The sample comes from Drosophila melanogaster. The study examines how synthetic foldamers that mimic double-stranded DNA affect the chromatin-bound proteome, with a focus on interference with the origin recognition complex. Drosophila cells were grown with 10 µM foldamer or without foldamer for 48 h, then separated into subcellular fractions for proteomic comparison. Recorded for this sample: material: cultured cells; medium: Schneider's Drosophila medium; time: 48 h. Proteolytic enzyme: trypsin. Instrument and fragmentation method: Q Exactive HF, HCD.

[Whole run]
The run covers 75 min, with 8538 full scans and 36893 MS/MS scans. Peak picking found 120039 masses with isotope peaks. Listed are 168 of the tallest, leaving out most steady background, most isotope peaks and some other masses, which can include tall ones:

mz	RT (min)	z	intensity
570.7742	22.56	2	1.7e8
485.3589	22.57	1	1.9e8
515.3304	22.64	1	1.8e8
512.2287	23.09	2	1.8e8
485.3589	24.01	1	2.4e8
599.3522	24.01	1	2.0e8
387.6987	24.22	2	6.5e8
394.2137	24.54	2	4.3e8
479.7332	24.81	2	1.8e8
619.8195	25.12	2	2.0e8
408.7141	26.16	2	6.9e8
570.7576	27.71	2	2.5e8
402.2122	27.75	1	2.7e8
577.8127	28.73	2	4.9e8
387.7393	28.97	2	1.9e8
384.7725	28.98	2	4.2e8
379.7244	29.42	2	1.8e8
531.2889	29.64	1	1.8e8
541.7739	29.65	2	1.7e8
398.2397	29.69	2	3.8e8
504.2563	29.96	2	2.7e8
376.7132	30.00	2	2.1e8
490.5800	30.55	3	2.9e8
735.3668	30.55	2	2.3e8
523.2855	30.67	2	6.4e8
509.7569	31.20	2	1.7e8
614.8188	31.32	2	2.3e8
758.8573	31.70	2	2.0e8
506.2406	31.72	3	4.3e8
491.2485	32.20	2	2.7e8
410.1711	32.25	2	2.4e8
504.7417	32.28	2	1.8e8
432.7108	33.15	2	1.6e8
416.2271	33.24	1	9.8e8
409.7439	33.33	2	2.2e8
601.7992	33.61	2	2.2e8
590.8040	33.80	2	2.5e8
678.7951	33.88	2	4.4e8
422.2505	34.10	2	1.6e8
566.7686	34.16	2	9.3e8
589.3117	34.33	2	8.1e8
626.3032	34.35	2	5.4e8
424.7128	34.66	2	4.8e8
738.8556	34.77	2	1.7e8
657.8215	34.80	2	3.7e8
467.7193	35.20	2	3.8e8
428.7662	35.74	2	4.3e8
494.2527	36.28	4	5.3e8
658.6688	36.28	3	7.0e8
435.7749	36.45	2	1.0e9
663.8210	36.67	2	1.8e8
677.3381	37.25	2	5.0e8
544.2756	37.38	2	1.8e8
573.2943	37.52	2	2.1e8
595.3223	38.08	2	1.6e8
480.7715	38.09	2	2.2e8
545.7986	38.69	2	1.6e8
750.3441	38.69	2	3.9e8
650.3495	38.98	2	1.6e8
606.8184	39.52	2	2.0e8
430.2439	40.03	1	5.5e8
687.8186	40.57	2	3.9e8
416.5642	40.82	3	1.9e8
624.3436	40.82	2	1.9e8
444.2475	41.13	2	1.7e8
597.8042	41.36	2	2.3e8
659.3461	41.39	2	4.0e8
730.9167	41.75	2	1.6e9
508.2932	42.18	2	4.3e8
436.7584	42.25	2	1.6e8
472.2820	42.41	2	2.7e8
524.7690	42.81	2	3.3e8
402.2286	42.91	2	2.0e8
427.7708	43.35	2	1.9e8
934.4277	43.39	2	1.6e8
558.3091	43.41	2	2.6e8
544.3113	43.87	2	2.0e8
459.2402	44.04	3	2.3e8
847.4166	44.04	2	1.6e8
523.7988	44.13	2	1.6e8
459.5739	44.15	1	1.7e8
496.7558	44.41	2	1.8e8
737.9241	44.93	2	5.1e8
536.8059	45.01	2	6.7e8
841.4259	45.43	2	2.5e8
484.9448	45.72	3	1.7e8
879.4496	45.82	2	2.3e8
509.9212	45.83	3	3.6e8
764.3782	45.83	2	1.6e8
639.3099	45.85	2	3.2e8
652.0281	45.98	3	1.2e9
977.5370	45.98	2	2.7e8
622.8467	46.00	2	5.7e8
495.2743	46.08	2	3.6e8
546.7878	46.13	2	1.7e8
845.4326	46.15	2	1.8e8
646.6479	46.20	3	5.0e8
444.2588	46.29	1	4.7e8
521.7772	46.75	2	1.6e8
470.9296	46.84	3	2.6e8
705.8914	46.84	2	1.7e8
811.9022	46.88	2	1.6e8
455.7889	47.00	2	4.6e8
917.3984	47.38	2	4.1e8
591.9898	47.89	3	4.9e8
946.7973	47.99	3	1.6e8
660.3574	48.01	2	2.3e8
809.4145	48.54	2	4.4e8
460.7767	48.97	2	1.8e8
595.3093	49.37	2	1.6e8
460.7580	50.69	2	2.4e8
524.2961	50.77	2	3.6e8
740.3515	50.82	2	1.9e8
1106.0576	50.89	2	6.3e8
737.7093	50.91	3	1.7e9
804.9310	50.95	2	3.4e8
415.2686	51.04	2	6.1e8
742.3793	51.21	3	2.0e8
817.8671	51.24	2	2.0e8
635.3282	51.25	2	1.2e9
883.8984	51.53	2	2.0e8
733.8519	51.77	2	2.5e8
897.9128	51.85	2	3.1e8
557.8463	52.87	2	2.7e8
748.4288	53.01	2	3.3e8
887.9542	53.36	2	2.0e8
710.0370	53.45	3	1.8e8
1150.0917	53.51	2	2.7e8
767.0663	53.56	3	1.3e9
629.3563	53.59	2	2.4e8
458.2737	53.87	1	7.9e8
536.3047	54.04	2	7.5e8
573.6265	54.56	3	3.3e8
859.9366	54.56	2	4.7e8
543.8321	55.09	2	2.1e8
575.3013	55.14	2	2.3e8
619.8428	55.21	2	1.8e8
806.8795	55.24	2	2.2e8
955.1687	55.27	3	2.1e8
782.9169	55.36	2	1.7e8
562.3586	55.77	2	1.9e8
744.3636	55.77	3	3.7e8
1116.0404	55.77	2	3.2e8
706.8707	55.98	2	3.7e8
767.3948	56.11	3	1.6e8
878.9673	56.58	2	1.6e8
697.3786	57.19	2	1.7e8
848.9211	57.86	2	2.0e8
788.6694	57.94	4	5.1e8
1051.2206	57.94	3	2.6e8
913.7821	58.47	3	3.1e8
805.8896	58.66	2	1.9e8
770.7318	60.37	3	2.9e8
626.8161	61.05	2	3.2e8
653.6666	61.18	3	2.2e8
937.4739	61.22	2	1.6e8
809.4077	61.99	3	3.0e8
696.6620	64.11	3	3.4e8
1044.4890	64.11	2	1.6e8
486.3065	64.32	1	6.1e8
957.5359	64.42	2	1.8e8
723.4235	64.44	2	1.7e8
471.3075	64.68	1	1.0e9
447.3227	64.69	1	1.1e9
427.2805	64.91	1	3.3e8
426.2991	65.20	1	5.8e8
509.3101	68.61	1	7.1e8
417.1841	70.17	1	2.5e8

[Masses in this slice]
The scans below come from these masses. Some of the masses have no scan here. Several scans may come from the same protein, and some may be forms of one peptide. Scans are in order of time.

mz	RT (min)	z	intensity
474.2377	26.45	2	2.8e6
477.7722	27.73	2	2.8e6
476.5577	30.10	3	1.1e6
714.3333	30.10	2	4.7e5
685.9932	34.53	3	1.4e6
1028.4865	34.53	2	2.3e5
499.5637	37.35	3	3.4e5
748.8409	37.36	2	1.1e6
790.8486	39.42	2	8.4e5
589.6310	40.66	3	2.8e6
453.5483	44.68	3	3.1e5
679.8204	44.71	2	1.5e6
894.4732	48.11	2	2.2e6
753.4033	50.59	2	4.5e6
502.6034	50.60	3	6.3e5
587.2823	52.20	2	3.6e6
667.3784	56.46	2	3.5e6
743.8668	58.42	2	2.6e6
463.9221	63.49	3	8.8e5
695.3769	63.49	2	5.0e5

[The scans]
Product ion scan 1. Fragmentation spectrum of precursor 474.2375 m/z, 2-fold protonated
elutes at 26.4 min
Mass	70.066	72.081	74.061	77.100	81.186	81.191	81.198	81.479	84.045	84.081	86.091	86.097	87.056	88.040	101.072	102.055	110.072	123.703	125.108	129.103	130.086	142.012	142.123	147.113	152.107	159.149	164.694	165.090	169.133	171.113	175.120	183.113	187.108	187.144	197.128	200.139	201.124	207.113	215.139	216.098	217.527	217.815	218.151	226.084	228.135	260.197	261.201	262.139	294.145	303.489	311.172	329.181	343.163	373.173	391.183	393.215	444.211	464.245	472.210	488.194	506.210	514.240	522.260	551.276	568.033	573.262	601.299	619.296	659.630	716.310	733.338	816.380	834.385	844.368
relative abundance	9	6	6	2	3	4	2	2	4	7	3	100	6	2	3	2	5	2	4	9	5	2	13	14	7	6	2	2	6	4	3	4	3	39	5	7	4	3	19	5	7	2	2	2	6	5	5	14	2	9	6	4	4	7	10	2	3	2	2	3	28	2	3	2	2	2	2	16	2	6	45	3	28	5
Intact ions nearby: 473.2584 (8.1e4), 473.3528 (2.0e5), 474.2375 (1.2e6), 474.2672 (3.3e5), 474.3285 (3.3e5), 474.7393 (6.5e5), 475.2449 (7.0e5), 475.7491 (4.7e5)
Annotation: 74.061 -> immonium T | 84.045 -> immonium E-H2O | 84.081 -> immonium K-NH3 | 86.097 -> immonium L/I | 87.056 -> immonium N | 88.040 -> immonium D | 102.055 -> immonium E | 129.103 -> y1-H2O | 130.086 -> y1-NH3 | 147.113 -> y1 | 187.144 -> a2 | 197.128 -> b2-H2O | 200.139 -> int(NI-CO) | 215.139 -> b2 | 216.098 -> int(TN) | 228.135 -> int(NI) | 262.139 -> y2 | 311.172 -> b3-H2O | 329.181 -> b3 | 343.163 -> int(NID) | 373.173 -> y3-H2O | 391.183 -> y3 | 444.211 -> int(TNID) | 506.210 -> y4 | 619.296 -> y5 | 716.310 -> y6-NH3 | 733.338 -> y6 | 816.380 -> y7-H2O | 834.385 -> y7
Possible peptides:
1) LTNIDEDK (confidence 99%)
Protein: DNA replication licensing factor Mcm2 (Mcm2, P49735)

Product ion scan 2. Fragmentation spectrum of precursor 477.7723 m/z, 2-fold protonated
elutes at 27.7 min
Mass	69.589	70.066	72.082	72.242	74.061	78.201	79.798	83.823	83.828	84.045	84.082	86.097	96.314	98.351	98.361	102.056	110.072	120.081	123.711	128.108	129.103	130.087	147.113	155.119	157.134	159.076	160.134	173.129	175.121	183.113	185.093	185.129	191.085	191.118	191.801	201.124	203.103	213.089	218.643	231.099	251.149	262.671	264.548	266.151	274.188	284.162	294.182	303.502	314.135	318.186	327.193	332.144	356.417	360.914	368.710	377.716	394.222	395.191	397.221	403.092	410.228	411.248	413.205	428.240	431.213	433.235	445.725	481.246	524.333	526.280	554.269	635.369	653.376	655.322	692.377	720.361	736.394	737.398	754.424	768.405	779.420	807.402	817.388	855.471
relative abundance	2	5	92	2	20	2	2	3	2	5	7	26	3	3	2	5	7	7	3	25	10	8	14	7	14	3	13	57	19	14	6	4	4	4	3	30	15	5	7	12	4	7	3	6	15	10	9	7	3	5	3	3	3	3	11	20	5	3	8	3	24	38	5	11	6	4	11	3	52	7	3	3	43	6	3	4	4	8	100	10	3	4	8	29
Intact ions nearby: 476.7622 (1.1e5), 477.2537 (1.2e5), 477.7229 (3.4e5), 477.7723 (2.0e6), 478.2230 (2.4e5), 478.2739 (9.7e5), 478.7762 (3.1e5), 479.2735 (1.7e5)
Annotation: 72.082 -> immonium V | 74.061 -> immonium T | 84.045 -> immonium E-H2O | 86.097 -> immonium L/I | 102.056 -> immonium E | 110.072 -> immonium H | 173.129 -> a2 | 175.121 -> y1 | 183.113 -> b2-H2O | 185.093 -> int(TT-H2O) | 201.124 -> b2 | 203.103 -> int(TT) | 213.089 -> int(TE-H2O) | 231.099 -> int(TE) | 251.149 -> int(IH) | 262.671 -> y4++ | 274.188 -> y2 | 284.162 -> b3-H2O | 314.135 -> int(TTE-H2O) | 318.186 -> y5-H2O++ | 327.193 -> y5++ | 332.144 -> int(TTE) | 368.710 -> y6-H2O++ | 377.716 -> y6++ | 394.222 -> y3-NH3 | 411.248 -> y3 | 413.205 -> b4-H2O | 428.240 -> y7++ | 431.213 -> b4 | 481.246 -> int(TEIH) | 524.333 -> y4 | 635.369 -> y5-H2O | 653.376 -> y5 | 737.398 -> y6-NH3 | 754.424 -> y6 | 855.471 -> y7
Possible peptides:
1) VTTEIHVR (confidence 99%)
Protein: DNA replication licensing factor Mcm2 (Mcm2, P49735)

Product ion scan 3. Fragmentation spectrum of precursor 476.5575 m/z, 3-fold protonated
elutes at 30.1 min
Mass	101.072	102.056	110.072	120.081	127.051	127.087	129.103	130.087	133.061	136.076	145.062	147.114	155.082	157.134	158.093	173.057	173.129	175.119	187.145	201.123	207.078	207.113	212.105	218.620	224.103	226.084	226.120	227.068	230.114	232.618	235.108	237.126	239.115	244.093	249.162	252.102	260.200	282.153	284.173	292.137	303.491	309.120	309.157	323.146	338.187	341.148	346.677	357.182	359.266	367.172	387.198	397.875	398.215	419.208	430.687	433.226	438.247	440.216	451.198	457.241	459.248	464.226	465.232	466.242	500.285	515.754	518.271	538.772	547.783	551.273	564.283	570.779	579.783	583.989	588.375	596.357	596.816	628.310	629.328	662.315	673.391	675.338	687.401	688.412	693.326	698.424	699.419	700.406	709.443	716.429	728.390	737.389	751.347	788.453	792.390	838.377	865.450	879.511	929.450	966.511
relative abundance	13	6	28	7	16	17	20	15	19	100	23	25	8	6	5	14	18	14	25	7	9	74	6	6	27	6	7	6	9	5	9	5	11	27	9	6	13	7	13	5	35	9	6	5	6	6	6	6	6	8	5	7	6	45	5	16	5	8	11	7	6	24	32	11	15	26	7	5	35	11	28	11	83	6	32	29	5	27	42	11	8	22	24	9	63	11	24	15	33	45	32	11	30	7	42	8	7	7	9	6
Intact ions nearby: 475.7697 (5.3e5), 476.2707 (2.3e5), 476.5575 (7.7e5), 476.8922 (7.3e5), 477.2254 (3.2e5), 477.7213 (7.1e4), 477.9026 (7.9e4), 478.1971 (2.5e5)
Annotation: 102.056 -> immonium E | 110.072 -> immonium H | 145.062 -> a2 | 158.093 -> y1-NH3 | 173.057 -> b2 | 175.119 -> y1 | 212.105 -> int(GPG) | 226.120 -> int(PGA) | 230.114 -> int(GAT) | 252.102 -> b3-H2O | 309.120 -> b4-H2O | 367.172 -> int(GATH) | 387.198 -> y3-CH4SO | 419.208 -> y11+++ | 451.198 -> y3 | 464.226 -> int(PGATH) | 465.232 -> y7++ | 500.285 -> y4-CH4SO | 515.754 -> y8++ | 547.783 -> y10-CH4SO++ | 551.273 -> y9++ | 564.283 -> y4 | 570.779 -> y10-H2O++ | 579.783 -> y10++ | 628.310 -> y11++ | 629.328 -> y5-CH4SO | 693.326 -> y5 | 792.390 -> y6 | 865.450 -> y7-CH4SO | 929.450 -> y7
Possible peptides:
1) DGPGATHVEIM[Oxidation]ER (confidence 99%)
Protein: DNA replication licensing factor Mcm2 (Mcm2, P49735)

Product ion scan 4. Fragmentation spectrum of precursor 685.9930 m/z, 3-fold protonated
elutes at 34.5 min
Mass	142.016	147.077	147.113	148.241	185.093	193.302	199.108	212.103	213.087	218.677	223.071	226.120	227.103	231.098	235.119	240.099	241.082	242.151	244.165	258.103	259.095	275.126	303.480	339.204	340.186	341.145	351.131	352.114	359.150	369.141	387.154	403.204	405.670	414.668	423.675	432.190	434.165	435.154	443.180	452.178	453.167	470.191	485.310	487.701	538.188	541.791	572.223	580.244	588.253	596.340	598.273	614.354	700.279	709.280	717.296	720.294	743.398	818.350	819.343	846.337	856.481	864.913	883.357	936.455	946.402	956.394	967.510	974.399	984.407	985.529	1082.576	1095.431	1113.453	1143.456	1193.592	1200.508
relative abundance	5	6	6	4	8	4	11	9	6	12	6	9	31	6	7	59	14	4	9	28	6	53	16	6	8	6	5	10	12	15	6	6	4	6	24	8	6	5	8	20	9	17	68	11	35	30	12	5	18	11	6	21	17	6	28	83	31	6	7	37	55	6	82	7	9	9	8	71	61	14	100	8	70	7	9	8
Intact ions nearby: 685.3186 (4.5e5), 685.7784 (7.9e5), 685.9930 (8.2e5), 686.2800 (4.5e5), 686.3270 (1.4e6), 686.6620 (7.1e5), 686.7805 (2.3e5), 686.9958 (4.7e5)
Annotation: 147.113 -> y1 | 185.093 -> int(PS) | 199.108 -> int(PE-CO) | 226.120 -> int(QP) | 227.103 -> int(PE) | 231.098 -> int(EE-CO) | 235.119 -> int(HP) | 241.082 -> int(EE-H2O) | 242.151 -> int(QL) | 259.095 -> int(EE) | 275.126 -> b2 | 339.204 -> int(PQL) | 340.186 -> int(PEL) | 359.150 -> b6++ | 369.141 -> int(EEQ-H2O) | 387.154 -> int(EEQ) | 414.668 -> b7-H2O++ | 423.675 -> b7++ | 443.180 -> int(PSEE) | 485.310 -> y4 | 487.701 -> b8++ | 541.791 -> y9++ | 572.223 -> int(PSEEE) | 588.253 -> b5 | 596.340 -> y5-H2O | 598.273 -> int(PELEE) | 614.354 -> y5 | 700.279 -> int(PSEEEQ) | 717.296 -> b6 | 743.398 -> y6 | 818.350 -> a7 | 846.337 -> b7 | 856.481 -> y7 | 946.402 -> a8 | 956.394 -> b8-H2O | 967.510 -> y8-H2O | 974.399 -> b8 | 985.529 -> y8 | 1082.576 -> y9 | 1193.592 -> y10-NH3 | 1200.508 -> b10
Possible peptides:
1) HHPSEEEQPELEEPQLK (confidence 99%)
Protein: DNA replication licensing factor Mcm2 (Mcm2, P49735)

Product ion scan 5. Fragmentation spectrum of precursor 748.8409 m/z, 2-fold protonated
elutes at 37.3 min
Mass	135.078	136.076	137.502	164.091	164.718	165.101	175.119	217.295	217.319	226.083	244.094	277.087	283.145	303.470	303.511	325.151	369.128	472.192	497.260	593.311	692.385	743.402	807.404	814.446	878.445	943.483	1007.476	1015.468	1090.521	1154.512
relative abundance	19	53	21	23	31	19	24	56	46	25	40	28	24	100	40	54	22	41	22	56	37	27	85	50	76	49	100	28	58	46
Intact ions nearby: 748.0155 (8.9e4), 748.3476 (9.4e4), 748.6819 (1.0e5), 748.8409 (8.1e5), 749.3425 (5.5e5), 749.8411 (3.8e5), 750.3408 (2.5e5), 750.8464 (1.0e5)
Annotation: 175.119 -> y1 | 226.083 -> b2-H2O | 244.094 -> b2 | 277.087 -> int(M[Oxidation]E) | 325.151 -> b3-H2O | 472.192 -> b4-H2O | 593.311 -> y5 | 692.385 -> y6 | 743.402 -> y7-CH4SO | 807.404 -> y7 | 814.446 -> y8-CH4SO | 878.445 -> y8 | 943.483 -> y9-CH4SO | 1007.476 -> y9 | 1090.521 -> y10-CH4SO | 1154.512 -> y10
Possible peptides:
1) ENVM[Oxidation]EADVSM[Oxidation]AIR (confidence 99%)
Protein: DNA replication licensing factor Mcm2 (Mcm2, P49735)

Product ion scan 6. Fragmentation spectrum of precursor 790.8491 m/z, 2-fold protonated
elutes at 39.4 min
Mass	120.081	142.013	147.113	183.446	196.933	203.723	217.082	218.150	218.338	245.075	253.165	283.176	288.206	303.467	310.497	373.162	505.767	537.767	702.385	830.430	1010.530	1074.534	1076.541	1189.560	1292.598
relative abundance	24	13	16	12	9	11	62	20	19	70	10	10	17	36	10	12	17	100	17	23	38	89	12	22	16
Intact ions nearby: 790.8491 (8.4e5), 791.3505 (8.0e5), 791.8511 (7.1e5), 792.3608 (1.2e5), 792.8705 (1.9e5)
Annotation: 120.081 -> immonium F | 147.113 -> y1 | 217.082 -> a2 | 218.150 -> y2 | 245.075 -> b2 | 505.767 -> y9-CH4SO++ | 537.767 -> y9++ | 702.385 -> y6 | 830.430 -> y7 | 1010.530 -> y9-CH4SO | 1074.534 -> y9 | 1189.560 -> y10
Possible peptides:
1) DEFDPM[Oxidation]QDQQLAK (confidence 99%)
Protein: DNA replication licensing factor Mcm2 (Mcm2, P49735)

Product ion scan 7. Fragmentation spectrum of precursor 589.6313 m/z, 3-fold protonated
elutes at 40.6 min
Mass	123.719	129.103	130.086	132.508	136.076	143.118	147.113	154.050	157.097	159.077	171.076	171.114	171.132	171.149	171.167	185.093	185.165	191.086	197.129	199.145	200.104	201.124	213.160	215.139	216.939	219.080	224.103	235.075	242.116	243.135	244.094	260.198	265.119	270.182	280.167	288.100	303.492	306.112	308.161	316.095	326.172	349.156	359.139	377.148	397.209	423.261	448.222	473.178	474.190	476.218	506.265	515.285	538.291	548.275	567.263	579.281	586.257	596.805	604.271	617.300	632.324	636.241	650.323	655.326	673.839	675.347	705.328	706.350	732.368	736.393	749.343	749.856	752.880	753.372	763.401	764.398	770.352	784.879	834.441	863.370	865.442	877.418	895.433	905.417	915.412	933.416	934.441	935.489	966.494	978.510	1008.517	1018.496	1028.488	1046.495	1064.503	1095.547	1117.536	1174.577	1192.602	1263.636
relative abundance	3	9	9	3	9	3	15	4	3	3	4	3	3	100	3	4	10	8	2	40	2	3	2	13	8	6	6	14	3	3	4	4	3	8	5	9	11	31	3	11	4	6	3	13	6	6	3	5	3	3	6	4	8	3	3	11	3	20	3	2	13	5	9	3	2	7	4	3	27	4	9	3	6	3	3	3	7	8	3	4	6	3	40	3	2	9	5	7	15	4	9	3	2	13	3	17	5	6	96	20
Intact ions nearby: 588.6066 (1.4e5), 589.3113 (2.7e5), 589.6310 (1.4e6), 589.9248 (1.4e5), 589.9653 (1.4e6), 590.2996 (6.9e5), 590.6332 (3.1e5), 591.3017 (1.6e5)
Annotation: 129.103 -> y1-H2O | 130.086 -> y1-NH3 | 136.076 -> immonium Y | 143.118 -> int(VA-CO) | 147.113 -> y1 | 157.097 -> int(PS-CO) | 159.077 -> int(AS) | 171.114 -> int(VA) | 171.149 -> a2 | 185.093 -> int(PS) | 191.086 -> int(M[Oxidation]A-CO) | 199.145 -> b2 | 201.124 -> int(SI) | 219.080 -> int(M[Oxidation]A) | 235.075 -> int(SM[Oxidation]) | 260.198 -> y2 | 270.182 -> b3 | 288.100 -> int(ASM[Oxidation]-H2O) | 306.112 -> int(ASM[Oxidation]) | 377.148 -> int(ASM[Oxidation]A) | 423.261 -> y3 | 448.222 -> y7++ | 473.178 -> int(YGHD) | 538.291 -> y4 | 548.275 -> y9++ | 596.805 -> y10++ | 632.324 -> y11++ | 655.326 -> int(PSIYGH) | 675.347 -> y5 | 732.368 -> y6 | 752.880 -> y14-CH4SO++ | 784.879 -> y14++ | 877.418 -> y7-H2O | 895.433 -> y7 | 1008.517 -> y8 | 1095.547 -> y9 | 1192.602 -> y10 | 1263.636 -> y11
Possible peptides:
1) VVASM[Oxidation]APSIYGHDYIK (confidence 99%)
Protein: DNA replication licensing factor Mcm2 (Mcm2, P49735)

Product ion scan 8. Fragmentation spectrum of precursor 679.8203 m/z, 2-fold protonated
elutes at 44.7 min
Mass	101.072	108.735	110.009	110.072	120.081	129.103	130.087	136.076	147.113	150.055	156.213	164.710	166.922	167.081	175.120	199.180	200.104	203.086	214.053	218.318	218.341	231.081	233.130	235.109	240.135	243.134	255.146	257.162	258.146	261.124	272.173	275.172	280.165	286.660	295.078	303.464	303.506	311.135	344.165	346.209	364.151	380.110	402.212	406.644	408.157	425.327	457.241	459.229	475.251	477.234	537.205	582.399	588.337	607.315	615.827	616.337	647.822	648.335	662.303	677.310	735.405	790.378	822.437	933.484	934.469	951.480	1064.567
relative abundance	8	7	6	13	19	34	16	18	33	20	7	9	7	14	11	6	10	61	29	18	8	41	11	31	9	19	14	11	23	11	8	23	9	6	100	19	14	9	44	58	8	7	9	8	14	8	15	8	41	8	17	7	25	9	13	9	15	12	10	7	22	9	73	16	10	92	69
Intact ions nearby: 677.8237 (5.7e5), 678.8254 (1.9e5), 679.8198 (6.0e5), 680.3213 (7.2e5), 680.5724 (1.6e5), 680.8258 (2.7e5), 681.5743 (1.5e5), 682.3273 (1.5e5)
Annotation: 101.072 -> immonium Q | 120.081 -> immonium F | 129.103 -> y1-H2O | 130.087 -> y1-NH3 | 147.113 -> y1 | 200.104 -> int(AQ) | 231.081 -> b2-CH4SO | 235.109 -> int(SF) | 243.134 -> int(LE) | 257.162 -> y2-H2O | 258.146 -> y2-NH3 | 275.172 -> y2 | 295.078 -> b2 | 344.165 -> b3-CH4SO | 346.209 -> y3 | 364.151 -> int(ESF) | 457.241 -> y4-H2O | 475.251 -> y4 | 477.234 -> int(LESF) | 537.205 -> b4 | 588.337 -> y5 | 647.822 -> parent-CH4SO++ | 735.405 -> y6 | 822.437 -> y7 | 951.480 -> y8 | 1064.567 -> y9
Possible peptides:
1) M[Oxidation]M[Oxidation]LESFIEAQK (confidence 99%)
Protein: DNA replication licensing factor Mcm2 (Mcm2, P49735)

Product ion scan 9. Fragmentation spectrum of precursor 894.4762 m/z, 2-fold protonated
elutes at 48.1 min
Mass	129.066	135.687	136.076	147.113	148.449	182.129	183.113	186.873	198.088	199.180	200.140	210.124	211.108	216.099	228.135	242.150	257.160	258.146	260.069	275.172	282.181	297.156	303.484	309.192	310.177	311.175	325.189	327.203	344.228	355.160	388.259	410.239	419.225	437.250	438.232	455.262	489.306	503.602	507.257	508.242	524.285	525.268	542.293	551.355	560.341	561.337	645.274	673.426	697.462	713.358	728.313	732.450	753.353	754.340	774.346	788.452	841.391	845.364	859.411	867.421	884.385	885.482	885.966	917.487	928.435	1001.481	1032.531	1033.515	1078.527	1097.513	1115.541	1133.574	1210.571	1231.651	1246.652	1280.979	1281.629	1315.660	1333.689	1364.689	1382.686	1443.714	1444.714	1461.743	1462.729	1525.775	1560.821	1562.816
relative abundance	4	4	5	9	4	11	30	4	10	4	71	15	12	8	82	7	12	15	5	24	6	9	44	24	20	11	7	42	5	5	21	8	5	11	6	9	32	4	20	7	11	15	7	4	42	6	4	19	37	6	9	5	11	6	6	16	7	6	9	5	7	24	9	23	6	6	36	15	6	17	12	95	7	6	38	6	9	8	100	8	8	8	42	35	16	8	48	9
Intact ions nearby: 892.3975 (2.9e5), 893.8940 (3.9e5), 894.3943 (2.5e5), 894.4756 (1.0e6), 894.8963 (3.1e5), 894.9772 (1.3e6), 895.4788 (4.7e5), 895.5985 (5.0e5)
Annotation: 147.113 -> y1 | 198.088 -> int(QS-H2O) | 200.140 -> a2 | 210.124 -> b2-H2O | 211.108 -> b2-NH3 | 216.099 -> int(QS) | 228.135 -> b2 | 242.150 -> int(IQ) | 257.160 -> y2-H2O | 258.146 -> y2-NH3 | 275.172 -> y2 | 309.192 -> b3-H2O | 310.177 -> b3-NH3 | 327.203 -> b3 | 388.259 -> y3 | 437.250 -> b4-H2O | 438.232 -> b4-NH3 | 455.262 -> b4 | 489.306 -> y4 | 524.285 -> b5-H2O | 525.268 -> b5-NH3 | 542.293 -> b5 | 560.341 -> y5 | 673.426 -> y6 | 788.452 -> y7 | 885.482 -> parent-H2O++ | 885.966 -> parent-NH3++ | 917.487 -> y8 | 1032.531 -> y9 | 1097.513 -> b10-H2O | 1133.574 -> y10 | 1246.652 -> y11 | 1281.629 -> b12-H2O | 1315.660 -> y12-H2O | 1333.689 -> y12 | 1382.686 -> b13-H2O | 1444.714 -> y13-NH3 | 1461.743 -> y13 | 1560.821 -> y14
Possible peptides:
1) QVVQSLTDEDIATIQK (confidence 99%)
Protein: DNA replication licensing factor Mcm2 (Mcm2, P49735)

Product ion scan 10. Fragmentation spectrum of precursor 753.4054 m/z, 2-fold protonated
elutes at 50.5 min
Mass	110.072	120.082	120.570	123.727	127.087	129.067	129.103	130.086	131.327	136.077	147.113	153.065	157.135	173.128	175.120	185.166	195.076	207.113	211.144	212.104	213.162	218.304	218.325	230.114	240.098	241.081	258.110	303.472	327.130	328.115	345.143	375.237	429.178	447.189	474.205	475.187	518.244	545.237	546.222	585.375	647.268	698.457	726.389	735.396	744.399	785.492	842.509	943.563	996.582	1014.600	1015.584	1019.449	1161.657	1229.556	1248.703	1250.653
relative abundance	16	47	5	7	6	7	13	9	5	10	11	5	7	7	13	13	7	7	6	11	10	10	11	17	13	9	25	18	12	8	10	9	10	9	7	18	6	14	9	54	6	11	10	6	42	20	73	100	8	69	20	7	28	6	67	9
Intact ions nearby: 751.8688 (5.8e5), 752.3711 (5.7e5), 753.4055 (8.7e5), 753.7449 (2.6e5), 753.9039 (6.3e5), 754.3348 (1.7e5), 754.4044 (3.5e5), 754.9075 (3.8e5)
Annotation: 120.082 -> immonium F | 175.120 -> y1 | 211.144 -> int(LP) | 230.114 -> a2 | 240.098 -> b2-H2O | 241.081 -> b2-NH3 | 258.110 -> b2 | 327.130 -> b3-H2O | 328.115 -> b3-NH3 | 345.143 -> b3 | 375.237 -> y3 | 474.205 -> b4-H2O | 475.187 -> b4-NH3 | 545.237 -> b5-H2O | 546.222 -> b5-NH3 | 585.375 -> y5 | 647.268 -> b6-NH3 | 698.457 -> y6 | 744.399 -> parent-H2O++ | 785.492 -> y7 | 842.509 -> y8 | 943.563 -> y9 | 996.582 -> y10-H2O | 1014.600 -> y10 | 1248.703 -> y12
Possible peptides:
1) QESFATGSLPITVR (confidence 99%)
Protein: DNA replication licensing factor Mcm2 (Mcm2, P49735)

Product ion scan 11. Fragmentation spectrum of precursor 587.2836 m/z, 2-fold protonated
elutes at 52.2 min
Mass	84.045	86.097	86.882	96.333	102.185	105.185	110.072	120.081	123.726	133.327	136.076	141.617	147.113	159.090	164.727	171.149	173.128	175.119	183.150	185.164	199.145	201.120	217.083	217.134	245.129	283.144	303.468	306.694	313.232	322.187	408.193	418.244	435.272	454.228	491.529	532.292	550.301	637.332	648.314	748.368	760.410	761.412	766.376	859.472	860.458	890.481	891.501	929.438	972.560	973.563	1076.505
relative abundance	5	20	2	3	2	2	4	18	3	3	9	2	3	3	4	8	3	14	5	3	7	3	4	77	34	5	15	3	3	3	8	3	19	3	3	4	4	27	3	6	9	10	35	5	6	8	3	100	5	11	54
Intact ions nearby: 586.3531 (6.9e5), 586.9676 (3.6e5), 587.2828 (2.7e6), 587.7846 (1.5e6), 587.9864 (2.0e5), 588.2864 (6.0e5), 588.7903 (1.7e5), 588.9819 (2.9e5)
Annotation: 84.045 -> immonium E-H2O | 86.097 -> immonium L/I | 120.081 -> immonium F | 136.076 -> immonium Y | 175.119 -> y1 | 217.083 -> int(ES) | 217.134 -> a2 | 245.129 -> b2 | 322.187 -> y2 | 408.193 -> b3 | 418.244 -> y3-NH3 | 435.272 -> y3 | 532.292 -> y4-H2O | 550.301 -> y4 | 637.332 -> y5 | 748.368 -> y6-H2O | 766.376 -> y6 | 929.438 -> y7 | 1076.505 -> y8
Possible peptides:
1) PFYESDLFR (confidence 99%)
Protein: DNA replication licensing factor Mcm2 (Mcm2, P49735)

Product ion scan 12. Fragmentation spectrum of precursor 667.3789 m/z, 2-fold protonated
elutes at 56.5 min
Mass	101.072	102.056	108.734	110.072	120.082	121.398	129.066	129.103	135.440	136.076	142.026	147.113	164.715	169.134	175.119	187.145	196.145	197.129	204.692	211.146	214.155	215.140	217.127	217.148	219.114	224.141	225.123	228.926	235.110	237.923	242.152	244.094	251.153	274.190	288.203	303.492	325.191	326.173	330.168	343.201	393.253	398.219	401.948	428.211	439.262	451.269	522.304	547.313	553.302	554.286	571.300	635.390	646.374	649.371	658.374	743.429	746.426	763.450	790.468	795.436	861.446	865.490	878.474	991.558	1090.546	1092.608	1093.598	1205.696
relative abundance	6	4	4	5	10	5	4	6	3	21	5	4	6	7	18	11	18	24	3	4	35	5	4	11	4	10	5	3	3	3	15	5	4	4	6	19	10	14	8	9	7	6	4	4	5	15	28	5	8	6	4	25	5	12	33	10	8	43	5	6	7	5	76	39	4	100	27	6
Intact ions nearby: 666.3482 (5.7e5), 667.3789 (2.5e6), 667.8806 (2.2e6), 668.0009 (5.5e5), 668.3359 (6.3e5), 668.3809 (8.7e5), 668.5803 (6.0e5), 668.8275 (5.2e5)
Annotation: 101.072 -> a1 | 136.076 -> immonium Y | 175.119 -> y1 | 187.145 -> int(LT-CO) | 197.129 -> int(LT-H2O) | 214.155 -> a2 | 215.140 -> int(LT) | 224.141 -> b2-H2O | 225.123 -> b2-NH3 | 235.110 -> int(AY) | 242.152 -> b2 | 244.094 -> int(DQ) | 288.203 -> y2 | 325.191 -> b3-H2O | 326.173 -> b3-NH3 | 330.168 -> int(TLD) | 343.201 -> b3 | 439.262 -> b4-NH3 | 451.269 -> y3 | 522.304 -> y4 | 553.302 -> b5-H2O | 554.286 -> b5-NH3 | 635.390 -> y5 | 658.374 -> parent-H2O++ | 746.426 -> y6-NH3 | 763.450 -> y6 | 795.436 -> b7-NH3 | 861.446 -> y7-NH3 | 865.490 -> b8-H2O | 878.474 -> y7 | 991.558 -> y8 | 1092.608 -> y9 | 1205.696 -> y10
Possible peptides:
1) QLTLDQLAYIR (confidence 99%)
Protein: DNA replication licensing factor Mcm2 (Mcm2, P49735)

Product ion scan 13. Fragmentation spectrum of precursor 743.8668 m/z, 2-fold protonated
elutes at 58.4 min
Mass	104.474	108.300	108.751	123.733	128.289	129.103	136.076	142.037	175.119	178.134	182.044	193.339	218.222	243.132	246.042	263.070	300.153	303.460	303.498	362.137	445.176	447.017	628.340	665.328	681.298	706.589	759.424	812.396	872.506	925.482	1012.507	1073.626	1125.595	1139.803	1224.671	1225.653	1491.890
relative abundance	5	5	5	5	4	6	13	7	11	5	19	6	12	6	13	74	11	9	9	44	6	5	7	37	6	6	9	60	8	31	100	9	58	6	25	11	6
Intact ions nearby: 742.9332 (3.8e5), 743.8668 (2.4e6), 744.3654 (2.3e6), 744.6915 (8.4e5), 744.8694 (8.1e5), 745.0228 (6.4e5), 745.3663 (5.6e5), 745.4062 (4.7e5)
Annotation: 136.076 -> immonium Y | 175.119 -> y1 | 263.070 -> b2 | 362.137 -> b3 | 665.328 -> y5 | 812.396 -> y6 | 925.482 -> y7 | 1012.507 -> y8 | 1125.595 -> y9 | 1224.671 -> y10
Possible peptides:
1) DM[Oxidation]VLSIFPTYER (confidence 99%)
Protein: DNA replication licensing factor Mcm2 (Mcm2, P49735)

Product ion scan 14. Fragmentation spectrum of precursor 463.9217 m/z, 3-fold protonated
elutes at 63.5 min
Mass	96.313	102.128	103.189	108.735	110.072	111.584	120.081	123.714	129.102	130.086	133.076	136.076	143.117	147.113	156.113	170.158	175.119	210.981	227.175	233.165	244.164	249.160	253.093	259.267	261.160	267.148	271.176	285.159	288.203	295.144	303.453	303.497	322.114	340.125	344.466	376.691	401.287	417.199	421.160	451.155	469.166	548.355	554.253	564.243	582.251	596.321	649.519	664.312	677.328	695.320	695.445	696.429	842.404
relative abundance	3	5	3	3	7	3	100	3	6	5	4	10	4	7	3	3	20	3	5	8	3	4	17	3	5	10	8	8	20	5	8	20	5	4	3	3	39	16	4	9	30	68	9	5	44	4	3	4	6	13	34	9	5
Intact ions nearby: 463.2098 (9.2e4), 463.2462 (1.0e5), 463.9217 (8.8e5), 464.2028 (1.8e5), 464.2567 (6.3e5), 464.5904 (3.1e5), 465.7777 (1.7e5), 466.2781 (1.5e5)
Annotation: 110.072 -> immonium H | 120.081 -> immonium F | 175.119 -> y1 | 227.175 -> int(LL) | 233.165 -> int(LF-CO) | 253.093 -> b2 | 261.160 -> int(LF) | 267.148 -> int(FF-CO) | 271.176 -> y2-NH3 | 288.203 -> y2 | 295.144 -> int(FF) | 322.114 -> b3-H2O | 340.125 -> b3 | 401.287 -> y3 | 451.155 -> b4-H2O | 469.166 -> b4 | 548.355 -> y4 | 554.253 -> a5 | 564.243 -> b5-H2O | 582.251 -> b5 | 677.328 -> b6-H2O | 842.404 -> b7
Possible peptides:
1) DHSELLFFILR (confidence 99%)
Protein: DNA replication licensing factor Mcm2 (Mcm2, P49735)

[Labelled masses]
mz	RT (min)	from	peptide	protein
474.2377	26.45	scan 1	LTNIDEDK	Mcm2
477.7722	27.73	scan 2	VTTEIHVR	Mcm2
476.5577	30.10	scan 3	DGPGATHVEIM[Oxidation]ER	Mcm2
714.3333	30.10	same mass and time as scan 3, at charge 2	DGPGATHVEIM[Oxidation]ER	Mcm2
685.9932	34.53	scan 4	HHPSEEEQPELEEPQLK	Mcm2
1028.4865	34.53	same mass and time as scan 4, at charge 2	HHPSEEEQPELEEPQLK	Mcm2
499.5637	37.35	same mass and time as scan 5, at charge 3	ENVM[Oxidation]EADVSM[Oxidation]AIR	Mcm2
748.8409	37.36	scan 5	ENVM[Oxidation]EADVSM[Oxidation]AIR	Mcm2
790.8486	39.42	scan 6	DEFDPM[Oxidation]QDQQLAK	Mcm2
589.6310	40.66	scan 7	VVASM[Oxidation]APSIYGHDYIK	Mcm2
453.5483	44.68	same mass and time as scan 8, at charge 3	M[Oxidation]M[Oxidation]LESFIEAQK	Mcm2
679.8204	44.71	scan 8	M[Oxidation]M[Oxidation]LESFIEAQK	Mcm2
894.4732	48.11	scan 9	QVVQSLTDEDIATIQK	Mcm2
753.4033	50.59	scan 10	QESFATGSLPITVR	Mcm2
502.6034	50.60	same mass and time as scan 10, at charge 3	QESFATGSLPITVR	Mcm2
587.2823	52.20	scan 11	PFYESDLFR	Mcm2
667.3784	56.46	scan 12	QLTLDQLAYIR	Mcm2
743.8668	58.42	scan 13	DM[Oxidation]VLSIFPTYER	Mcm2
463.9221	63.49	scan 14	DHSELLFFILR	Mcm2
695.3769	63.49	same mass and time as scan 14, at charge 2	DHSELLFFILR	Mcm2

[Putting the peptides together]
- Scans 1, 2, 3, 4, 5, 6, 7, 8, 9, 10, 11, 12, 13 and 14: 14 peptides of DNA replication licensing factor Mcm2 (Mcm2, P49735). These scans cover residues 250-269, 436-451, 462-477, 650-662, 671-687, 712-719, 729-742, 761-784, 804-825, 828-840 and 856-864 of its 887 residues.